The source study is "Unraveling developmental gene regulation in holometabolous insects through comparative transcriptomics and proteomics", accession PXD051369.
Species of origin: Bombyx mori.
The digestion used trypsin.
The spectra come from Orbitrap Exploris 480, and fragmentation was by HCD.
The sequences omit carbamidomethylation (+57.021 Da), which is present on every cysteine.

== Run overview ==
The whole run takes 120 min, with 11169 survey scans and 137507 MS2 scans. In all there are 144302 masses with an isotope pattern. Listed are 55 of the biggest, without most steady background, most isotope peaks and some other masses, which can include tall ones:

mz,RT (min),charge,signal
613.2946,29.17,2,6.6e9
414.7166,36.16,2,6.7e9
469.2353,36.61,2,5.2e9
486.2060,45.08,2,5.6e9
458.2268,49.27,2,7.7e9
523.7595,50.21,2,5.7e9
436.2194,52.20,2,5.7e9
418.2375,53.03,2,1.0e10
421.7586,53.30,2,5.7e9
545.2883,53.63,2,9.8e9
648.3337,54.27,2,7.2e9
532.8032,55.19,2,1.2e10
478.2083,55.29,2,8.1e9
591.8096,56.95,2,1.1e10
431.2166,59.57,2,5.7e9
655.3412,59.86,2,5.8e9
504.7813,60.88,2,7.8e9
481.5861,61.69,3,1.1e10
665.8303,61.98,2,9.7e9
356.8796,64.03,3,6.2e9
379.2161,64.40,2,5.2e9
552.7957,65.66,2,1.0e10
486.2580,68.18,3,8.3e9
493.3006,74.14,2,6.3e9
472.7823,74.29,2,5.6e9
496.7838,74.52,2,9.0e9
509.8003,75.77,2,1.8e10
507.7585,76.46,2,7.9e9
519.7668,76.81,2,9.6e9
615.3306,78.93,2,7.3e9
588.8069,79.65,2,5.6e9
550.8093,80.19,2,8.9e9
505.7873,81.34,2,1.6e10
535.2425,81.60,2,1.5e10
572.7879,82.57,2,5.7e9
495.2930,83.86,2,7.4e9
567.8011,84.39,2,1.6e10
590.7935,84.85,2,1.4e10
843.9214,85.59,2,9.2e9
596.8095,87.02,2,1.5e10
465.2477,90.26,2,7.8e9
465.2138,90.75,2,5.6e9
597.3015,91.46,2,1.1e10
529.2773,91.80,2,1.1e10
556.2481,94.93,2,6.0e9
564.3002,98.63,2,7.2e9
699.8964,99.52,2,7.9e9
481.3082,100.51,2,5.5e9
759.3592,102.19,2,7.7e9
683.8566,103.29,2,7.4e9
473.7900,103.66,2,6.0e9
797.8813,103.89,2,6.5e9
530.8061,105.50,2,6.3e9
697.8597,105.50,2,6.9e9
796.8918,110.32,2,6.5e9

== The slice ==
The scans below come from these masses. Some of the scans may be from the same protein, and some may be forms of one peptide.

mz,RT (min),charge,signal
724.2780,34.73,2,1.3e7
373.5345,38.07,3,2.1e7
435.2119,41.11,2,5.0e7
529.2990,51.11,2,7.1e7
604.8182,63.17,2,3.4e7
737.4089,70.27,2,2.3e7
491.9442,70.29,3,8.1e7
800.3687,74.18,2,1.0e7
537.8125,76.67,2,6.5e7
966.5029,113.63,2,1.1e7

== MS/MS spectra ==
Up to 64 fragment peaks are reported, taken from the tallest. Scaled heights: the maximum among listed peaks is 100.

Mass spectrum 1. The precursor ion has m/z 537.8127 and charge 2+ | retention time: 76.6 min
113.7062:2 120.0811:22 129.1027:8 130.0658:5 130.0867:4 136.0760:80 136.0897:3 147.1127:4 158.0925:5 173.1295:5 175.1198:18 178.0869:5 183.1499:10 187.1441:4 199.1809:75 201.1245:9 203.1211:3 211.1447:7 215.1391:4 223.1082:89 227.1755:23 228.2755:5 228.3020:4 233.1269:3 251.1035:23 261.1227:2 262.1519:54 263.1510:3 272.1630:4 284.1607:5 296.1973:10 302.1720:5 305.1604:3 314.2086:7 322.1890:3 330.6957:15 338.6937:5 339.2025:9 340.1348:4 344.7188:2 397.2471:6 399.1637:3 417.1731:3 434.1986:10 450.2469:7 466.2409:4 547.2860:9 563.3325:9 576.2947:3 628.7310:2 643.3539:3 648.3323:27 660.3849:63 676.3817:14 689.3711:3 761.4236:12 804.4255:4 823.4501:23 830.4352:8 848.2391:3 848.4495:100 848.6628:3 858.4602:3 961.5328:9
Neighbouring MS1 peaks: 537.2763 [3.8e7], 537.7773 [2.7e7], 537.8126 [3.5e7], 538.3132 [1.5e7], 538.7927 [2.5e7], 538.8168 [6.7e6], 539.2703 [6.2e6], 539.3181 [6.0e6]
Rank 1: IISLTIGDSR (prob. 0.99)
From: Tripeptidyl-peptidase 2 (A0A8R1WFF1)
Annotation: {"158.09": "y1-NH3", "173.13": "int IS-CO", "175.12": "y1", "187.14": "int LT-CO", "199.18": "a2", "201.12": "int IS", "215.14": "int LT", "227.18": "b2", "262.15": "y2", "272.16": "int TIG", "284.16": "int SLT-H2O", "296.20": "b3-H2O", "302.17": "int SLT", "314.21": "b3", "417.17": "y4-NH3", "434.20": "y4", "547.29": "y5", "648.33": "y6", "761.42": "y7", "830.44": "y8-H2O", "848.45": "y8", "961.53": "y9"}

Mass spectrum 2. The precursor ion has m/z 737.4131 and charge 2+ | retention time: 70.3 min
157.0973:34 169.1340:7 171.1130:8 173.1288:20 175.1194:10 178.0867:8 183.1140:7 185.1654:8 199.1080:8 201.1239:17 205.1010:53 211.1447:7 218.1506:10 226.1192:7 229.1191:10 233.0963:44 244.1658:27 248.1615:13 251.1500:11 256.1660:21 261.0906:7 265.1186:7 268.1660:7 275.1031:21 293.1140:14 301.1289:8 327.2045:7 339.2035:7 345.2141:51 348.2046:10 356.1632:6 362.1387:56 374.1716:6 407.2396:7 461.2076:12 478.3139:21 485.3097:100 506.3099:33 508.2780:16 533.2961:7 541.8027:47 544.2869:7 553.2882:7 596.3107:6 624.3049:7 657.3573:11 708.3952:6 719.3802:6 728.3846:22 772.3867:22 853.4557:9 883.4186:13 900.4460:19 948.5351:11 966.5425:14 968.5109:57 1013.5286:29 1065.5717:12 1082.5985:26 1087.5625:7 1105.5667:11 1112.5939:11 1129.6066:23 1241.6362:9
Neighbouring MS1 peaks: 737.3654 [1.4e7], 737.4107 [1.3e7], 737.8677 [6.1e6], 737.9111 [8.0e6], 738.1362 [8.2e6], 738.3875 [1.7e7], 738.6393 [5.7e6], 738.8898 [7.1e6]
Rank 1: VGVLHPYSIYPTK (prob. 0.99)
From: Tripeptidyl-peptidase 2 (A0A8R1WFF1)
Annotation: {"157.10": "b2", "248.16": "y2", "256.17": "b3", "327.20": "y3-H2O", "345.21": "y3", "348.20": "int LHP", "407.24": "int GVLH", "478.31": "a5", "506.31": "b5", "508.28": "y4", "544.29": "y9-H2O²⁺", "553.29": "y9²⁺", "624.30": "int PYSIY", "708.40": "y6", "853.46": "b8", "948.54": "b9-H2O", "966.54": "b9", "968.51": "y8", "1087.56": "y9-H2O", "1105.57": "y9", "1129.61": "b10"}
Likely also present: TMEVLQDGDPGLAK, 2+, precursor 737.37. Ions: y2 218.15, b2 233.10, b3 362.14, b4 461.21, y5 485.31, y7 657.36, y8 772.39, y9 900.45, y10 1013.53, y11 1112.59, y12 1241.64

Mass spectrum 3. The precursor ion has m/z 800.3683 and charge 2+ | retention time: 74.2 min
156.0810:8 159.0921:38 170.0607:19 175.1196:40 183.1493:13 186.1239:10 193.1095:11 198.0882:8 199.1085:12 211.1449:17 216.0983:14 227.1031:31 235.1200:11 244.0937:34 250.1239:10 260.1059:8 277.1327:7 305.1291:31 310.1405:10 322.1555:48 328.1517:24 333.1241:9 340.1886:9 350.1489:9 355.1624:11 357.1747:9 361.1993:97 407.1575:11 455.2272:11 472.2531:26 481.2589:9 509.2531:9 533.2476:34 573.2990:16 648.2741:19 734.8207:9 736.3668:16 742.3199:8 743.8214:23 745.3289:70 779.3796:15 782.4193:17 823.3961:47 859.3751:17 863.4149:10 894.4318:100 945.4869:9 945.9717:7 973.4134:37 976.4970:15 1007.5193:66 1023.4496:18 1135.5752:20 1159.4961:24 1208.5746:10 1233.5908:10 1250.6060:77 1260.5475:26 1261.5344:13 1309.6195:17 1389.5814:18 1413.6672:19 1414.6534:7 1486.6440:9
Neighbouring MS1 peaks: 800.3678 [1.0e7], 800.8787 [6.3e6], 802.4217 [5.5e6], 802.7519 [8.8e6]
Rank 1: IPETWNNPN(+0.98)GDWR (prob. 0.99)
From: Tripeptidyl-peptidase 2 (A0A8R1WFF1)
Annotation: {"159.09": "imm. W", "175.12": "y1", "183.15": "a2", "211.14": "b2", "310.14": "int PET-H2O", "328.15": "int PET", "340.19": "b3", "361.20": "y2", "533.25": "y4", "648.27": "y5", "734.82": "y12-H2O²⁺", "742.32": "int PETWNN", "743.82": "y12²⁺", "745.33": "y6", "859.38": "y7", "973.41": "y8", "1159.50": "y9", "1260.55": "y10", "1389.58": "y11", "1486.64": "y12"}

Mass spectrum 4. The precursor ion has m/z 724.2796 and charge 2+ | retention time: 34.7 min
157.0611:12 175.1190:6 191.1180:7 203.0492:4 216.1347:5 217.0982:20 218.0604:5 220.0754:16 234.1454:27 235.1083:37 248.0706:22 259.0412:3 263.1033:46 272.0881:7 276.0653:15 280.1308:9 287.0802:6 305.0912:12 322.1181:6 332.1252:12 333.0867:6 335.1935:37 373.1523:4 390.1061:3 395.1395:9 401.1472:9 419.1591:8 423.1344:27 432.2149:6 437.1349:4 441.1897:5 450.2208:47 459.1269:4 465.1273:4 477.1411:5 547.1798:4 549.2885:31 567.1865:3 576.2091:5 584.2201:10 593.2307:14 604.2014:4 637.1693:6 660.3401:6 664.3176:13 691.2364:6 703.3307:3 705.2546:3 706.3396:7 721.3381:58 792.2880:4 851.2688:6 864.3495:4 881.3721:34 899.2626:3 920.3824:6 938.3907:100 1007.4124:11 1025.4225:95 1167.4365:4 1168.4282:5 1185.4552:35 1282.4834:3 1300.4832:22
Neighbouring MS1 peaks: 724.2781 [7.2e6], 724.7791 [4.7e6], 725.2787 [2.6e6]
Rank 1: FDCSGCGDVDTSK (prob. 0.99)
From: Tripeptidyl-peptidase 2 (A0A8R1WFF1)
Annotation: {"216.13": "y2-H2O", "218.06": "int GC", "220.08": "int CS-CO", "234.15": "y2", "235.11": "a2", "248.07": "int CS", "263.10": "b2", "276.07": "int DC", "287.08": "int CSG-H2O", "305.09": "int CSG", "333.09": "int CGD", "335.19": "y3", "390.11": "int GCGD", "395.14": "a3", "423.13": "b3", "432.21": "y4-H2O", "441.19": "y8²⁺", "450.22": "y4", "549.29": "y5", "567.19": "b5", "584.22": "y11-H2O²⁺", "593.23": "y11²⁺", "664.32": "y6", "703.33": "y7-H2O", "721.34": "y7", "864.35": "y8-NH3", "881.37": "y8", "899.26": "b8", "920.38": "y9-H2O", "938.39": "y9", "1007.41": "y10-H2O", "1025.42": "y10", "1167.44": "y11-H2O", "1168.43": "y11-NH3", "1185.46": "y11", "1300.48": "y12"}

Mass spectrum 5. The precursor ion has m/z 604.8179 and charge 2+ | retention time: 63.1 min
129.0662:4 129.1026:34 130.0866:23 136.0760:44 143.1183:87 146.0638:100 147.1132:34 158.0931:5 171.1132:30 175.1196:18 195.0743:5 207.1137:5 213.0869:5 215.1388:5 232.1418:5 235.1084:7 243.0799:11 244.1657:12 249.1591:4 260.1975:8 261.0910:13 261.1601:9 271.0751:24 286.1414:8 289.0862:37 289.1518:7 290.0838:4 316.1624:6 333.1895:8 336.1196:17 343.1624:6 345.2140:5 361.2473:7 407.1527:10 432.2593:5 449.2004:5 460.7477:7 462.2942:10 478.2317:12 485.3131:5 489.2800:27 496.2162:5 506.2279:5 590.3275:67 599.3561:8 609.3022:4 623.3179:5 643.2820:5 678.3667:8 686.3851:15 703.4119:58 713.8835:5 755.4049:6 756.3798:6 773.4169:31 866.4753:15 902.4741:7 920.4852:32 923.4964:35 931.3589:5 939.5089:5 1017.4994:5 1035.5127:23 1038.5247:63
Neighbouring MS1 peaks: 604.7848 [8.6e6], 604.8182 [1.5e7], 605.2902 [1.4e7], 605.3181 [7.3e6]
Rank 1: AVDGYITGVTGR (prob. 0.99)
From: Tripeptidyl-peptidase 2 (A0A8R1WFF1)
Annotation: {"136.08": "imm. Y", "143.12": "a2", "158.09": "y1-NH3", "171.11": "b2", "175.12": "y1", "215.14": "int IT", "232.14": "y2", "286.14": "b3", "316.16": "y3-NH3", "333.19": "y3", "336.12": "int DGY", "343.16": "b4", "432.26": "y4", "478.23": "a5", "489.28": "y5", "506.23": "b5", "590.33": "y6", "686.39": "y7-NH3", "703.41": "y7", "866.48": "y8", "923.50": "y9", "1038.52": "y10"}

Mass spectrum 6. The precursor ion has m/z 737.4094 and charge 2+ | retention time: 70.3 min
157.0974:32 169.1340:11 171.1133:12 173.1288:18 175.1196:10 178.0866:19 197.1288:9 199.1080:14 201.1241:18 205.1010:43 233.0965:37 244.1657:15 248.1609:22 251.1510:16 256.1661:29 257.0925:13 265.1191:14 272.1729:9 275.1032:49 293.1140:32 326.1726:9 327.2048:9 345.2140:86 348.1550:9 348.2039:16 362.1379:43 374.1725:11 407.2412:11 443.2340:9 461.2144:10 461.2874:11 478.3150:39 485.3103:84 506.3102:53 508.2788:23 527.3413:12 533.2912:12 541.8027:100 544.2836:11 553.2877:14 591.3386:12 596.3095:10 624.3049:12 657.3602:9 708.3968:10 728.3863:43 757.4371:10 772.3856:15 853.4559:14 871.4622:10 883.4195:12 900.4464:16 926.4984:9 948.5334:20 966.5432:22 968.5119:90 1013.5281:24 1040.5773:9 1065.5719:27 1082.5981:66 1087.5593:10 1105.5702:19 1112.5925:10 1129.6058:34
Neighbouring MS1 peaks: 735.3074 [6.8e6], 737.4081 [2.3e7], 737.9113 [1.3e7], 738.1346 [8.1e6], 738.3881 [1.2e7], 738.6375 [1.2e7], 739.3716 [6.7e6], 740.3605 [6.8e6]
Same precursor as scan 2 and at about the same time. Recurring here: scan 2's b10, y2, y3, y4, y6, y8, y9 and y9²⁺.
Rank 1: VGVLHPYSIYPTK (prob. 0.99)
From: Tripeptidyl-peptidase 2 (A0A8R1WFF1)
Annotation: {"157.10": "b2", "248.16": "y2", "256.17": "b3", "327.20": "y3-H2O", "345.21": "y3", "348.16": "int PYS", "348.20": "int LHP", "407.24": "int GVLH", "478.32": "a5", "506.31": "b5", "508.28": "y4", "544.28": "y9-H2O²⁺", "553.29": "y9²⁺", "624.30": "int PYSIY", "708.40": "y6", "853.46": "b8", "871.46": "y7", "948.53": "b9-H2O", "966.54": "b9", "968.51": "y8", "1087.56": "y9-H2O", "1105.57": "y9", "1129.61": "b10"}
Likely also present: TMEVLQDGDPGLAK, 2+, precursor 737.37. Ions: b2 233.10, b3 362.14, y5 485.31, y7 657.36, y8 772.39, y9 900.45, y10 1013.53, y11 1112.59

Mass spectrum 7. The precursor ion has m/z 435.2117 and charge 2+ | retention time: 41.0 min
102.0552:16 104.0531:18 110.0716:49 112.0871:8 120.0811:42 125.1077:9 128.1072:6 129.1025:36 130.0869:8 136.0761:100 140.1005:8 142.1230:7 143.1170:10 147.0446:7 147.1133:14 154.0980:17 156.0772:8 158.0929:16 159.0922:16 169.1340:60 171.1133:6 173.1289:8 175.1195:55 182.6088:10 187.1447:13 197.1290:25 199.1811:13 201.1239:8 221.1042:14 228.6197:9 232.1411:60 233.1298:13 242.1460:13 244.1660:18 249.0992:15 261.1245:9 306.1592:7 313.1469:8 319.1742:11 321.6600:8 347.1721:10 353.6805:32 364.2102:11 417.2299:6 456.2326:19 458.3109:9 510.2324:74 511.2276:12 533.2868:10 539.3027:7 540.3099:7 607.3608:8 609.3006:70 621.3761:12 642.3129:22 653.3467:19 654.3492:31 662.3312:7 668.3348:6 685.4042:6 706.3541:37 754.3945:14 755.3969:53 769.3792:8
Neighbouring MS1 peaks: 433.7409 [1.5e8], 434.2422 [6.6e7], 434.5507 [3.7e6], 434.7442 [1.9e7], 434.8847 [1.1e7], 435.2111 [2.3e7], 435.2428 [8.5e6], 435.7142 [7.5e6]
Rank 1: YPVYDGR (prob. 0.99)
From: Tripeptidyl-peptidase 2 (A0A8R1WFF1)
Annotation: {"112.09": "imm. R-NH3", "136.08": "imm. Y", "158.09": "y1-NH3", "175.12": "y1", "232.14": "y2", "233.13": "a2", "261.12": "b2", "347.17": "y3", "353.68": "y6²⁺", "510.23": "y4", "609.30": "y5", "706.35": "y6"}

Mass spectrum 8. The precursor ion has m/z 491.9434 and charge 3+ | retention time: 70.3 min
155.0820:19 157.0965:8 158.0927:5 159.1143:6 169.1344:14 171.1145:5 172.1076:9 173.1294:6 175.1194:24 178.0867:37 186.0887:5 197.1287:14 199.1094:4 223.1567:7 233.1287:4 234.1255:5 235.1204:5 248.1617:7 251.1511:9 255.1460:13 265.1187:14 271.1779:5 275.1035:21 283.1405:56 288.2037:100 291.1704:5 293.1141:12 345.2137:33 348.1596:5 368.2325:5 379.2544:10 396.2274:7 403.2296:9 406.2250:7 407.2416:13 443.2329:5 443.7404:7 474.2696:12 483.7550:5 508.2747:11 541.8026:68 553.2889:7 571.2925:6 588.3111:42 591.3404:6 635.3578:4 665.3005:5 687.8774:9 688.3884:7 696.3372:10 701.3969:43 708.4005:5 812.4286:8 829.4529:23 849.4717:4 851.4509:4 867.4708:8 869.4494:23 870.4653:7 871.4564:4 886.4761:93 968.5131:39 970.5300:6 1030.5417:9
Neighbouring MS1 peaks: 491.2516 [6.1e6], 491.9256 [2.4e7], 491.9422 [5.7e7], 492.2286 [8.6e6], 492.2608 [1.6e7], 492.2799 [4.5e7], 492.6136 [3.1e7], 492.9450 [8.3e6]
The same neutral mass as scan 2, at another charge and at about the same time. Recurring here: that scan's b2, y2, y3, y4, y6, y8 and y9²⁺.
Rank 1: VGVLHPYSIYPTK (prob. 0.90)
From: Tripeptidyl-peptidase 2 (A0A8R1WFF1)
Annotation: {"157.10": "b2", "248.16": "y2", "345.21": "y3", "508.27": "y4", "553.29": "y9²⁺", "687.88": "y12²⁺", "708.40": "y6", "871.46": "y7", "968.51": "y8"}

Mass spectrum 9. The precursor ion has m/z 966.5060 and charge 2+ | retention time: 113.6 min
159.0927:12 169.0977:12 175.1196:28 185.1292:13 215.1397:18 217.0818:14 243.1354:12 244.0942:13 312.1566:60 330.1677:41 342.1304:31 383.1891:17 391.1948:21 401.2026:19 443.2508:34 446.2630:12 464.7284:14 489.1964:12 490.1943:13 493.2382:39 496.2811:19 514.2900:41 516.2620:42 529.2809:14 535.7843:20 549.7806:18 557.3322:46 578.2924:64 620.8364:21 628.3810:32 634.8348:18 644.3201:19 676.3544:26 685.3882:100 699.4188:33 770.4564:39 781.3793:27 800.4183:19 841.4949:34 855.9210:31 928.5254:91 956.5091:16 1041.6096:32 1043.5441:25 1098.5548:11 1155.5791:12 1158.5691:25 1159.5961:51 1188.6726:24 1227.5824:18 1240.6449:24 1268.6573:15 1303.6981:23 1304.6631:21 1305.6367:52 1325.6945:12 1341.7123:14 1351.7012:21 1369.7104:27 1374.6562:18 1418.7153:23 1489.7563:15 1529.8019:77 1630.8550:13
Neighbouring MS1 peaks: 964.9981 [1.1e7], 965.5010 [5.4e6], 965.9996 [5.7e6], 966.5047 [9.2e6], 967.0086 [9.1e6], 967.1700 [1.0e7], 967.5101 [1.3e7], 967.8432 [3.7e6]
Rank 1: DTIIAIFDSGVDPAAEGLK (prob. 0.99)
From: Tripeptidyl-peptidase 2 (A0A8R1WFF1)
Annotation: {"217.08": "b2", "312.16": "b3-H2O", "330.17": "b3", "443.25": "b4", "446.26": "y4", "496.28": "b5-H2O", "514.29": "b5", "644.32": "y13-H2O²⁺", "685.39": "y7", "800.42": "y8", "956.51": "y10", "1043.54": "y11", "1158.57": "y12", "1305.64": "y13", "1418.72": "y14", "1489.76": "y15"}

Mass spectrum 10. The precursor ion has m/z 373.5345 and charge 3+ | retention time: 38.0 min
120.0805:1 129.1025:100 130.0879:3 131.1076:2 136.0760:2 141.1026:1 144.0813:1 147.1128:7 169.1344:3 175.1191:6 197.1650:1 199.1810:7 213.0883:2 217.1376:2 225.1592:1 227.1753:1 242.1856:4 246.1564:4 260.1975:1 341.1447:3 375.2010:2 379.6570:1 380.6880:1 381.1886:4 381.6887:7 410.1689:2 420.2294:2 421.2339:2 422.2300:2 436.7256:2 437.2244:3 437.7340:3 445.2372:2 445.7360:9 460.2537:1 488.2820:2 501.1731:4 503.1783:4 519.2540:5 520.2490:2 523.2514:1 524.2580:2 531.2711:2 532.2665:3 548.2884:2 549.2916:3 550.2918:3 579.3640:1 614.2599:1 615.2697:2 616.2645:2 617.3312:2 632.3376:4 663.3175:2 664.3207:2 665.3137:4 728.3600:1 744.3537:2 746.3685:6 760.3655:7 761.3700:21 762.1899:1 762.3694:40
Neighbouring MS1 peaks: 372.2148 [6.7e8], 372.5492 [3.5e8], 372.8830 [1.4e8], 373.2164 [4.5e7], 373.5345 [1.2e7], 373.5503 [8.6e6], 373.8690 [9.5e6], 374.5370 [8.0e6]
Rank 1: LMKEELEAR (prob. 0.90)
From: Tripeptidyl-peptidase 2 (A0A8R1WFF1)
Annotation: {"175.12": "y1", "217.14": "a2", "246.16": "y2", "375.20": "y3", "437.22": "b7²⁺", "437.73": "y7²⁺", "488.28": "y4", "617.33": "y5", "728.36": "y6-H2O", "746.37": "y6"}

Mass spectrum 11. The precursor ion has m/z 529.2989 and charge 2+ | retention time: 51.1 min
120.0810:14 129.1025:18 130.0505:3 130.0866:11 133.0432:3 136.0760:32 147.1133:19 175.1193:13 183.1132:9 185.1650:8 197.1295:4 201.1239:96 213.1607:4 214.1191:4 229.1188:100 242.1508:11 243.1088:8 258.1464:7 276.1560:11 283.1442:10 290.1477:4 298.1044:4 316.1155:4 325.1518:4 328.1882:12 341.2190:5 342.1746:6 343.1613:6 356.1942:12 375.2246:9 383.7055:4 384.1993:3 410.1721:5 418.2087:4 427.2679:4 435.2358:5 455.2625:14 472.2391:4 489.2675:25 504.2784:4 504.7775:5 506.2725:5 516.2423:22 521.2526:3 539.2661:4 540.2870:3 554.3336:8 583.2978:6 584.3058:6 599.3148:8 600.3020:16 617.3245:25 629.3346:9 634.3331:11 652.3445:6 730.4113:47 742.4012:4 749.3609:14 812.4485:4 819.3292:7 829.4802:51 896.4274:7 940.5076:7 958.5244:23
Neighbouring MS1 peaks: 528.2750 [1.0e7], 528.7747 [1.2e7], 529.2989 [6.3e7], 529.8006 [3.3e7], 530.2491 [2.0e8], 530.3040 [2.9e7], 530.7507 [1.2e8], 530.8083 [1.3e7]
Rank 1: VEVLQNVEK (prob. 0.99)
From: Tripeptidyl-peptidase 2 (A0A8R1WFF1)
Annotation: {"129.10": "y1-H2O", "130.09": "y1-NH3", "147.11": "y1", "185.17": "int VL-CO", "201.12": "a2", "213.16": "int VL", "214.12": "int NV", "229.12": "b2", "242.15": "int LQ", "243.11": "int QN", "258.15": "y2-H2O", "276.16": "y2", "325.15": "int NVE-H2O", "328.19": "b3", "341.22": "int VLQ", "343.16": "int NVE", "356.19": "int LQN", "375.22": "y3", "455.26": "int VLQN", "472.24": "y4-NH3", "489.27": "y4", "599.31": "y5-H2O", "600.30": "y5-NH3", "617.32": "y5", "730.41": "y6", "812.45": "y7-NH3", "829.48": "y7", "940.51": "y8-H2O", "958.52": "y8"}
Likely also present: YFDQAPYR, 2+, precursor 530.25. Ions: y1 175.12, y3 435.24, y4 506.27, y5 634.33, y6 749.36, y7 896.43

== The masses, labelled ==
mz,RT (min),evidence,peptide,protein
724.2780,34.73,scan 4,FDCSGCGDVDTSK,Tripeptidyl-peptidase 2 (A0A8R1WFF1)
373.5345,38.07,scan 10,LMKEELEAR,Tripeptidyl-peptidase 2 (A0A8R1WFF1)
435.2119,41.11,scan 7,YPVYDGR,Tripeptidyl-peptidase 2 (A0A8R1WFF1)
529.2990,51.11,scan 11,VEVLQNVEK,Tripeptidyl-peptidase 2 (A0A8R1WFF1)
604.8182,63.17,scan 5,AVDGYITGVTGR,Tripeptidyl-peptidase 2 (A0A8R1WFF1)
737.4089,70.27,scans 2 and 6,VGVLHPYSIYPTK,Tripeptidyl-peptidase 2 (A0A8R1WFF1)
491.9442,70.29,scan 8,VGVLHPYSIYPTK,Tripeptidyl-peptidase 2 (A0A8R1WFF1)
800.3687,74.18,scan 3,IPETWNNPN(+0.98)GDWR,Tripeptidyl-peptidase 2 (A0A8R1WFF1)
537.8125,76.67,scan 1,IISLTIGDSR,Tripeptidyl-peptidase 2 (A0A8R1WFF1)
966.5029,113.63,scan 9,DTIIAIFDSGVDPAAEGLK,Tripeptidyl-peptidase 2 (A0A8R1WFF1)

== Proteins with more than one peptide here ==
- Scans 1, 2, 3, 4, 5, 6, 7, 8, 9, 10 and 11: 9 peptides of Tripeptidyl-peptidase 2 (A0A8R1WFF1). These scans cover residues 95-120, 133-145, 149-160, 164-189, 238-255 and 360-369 of its 1332 residues.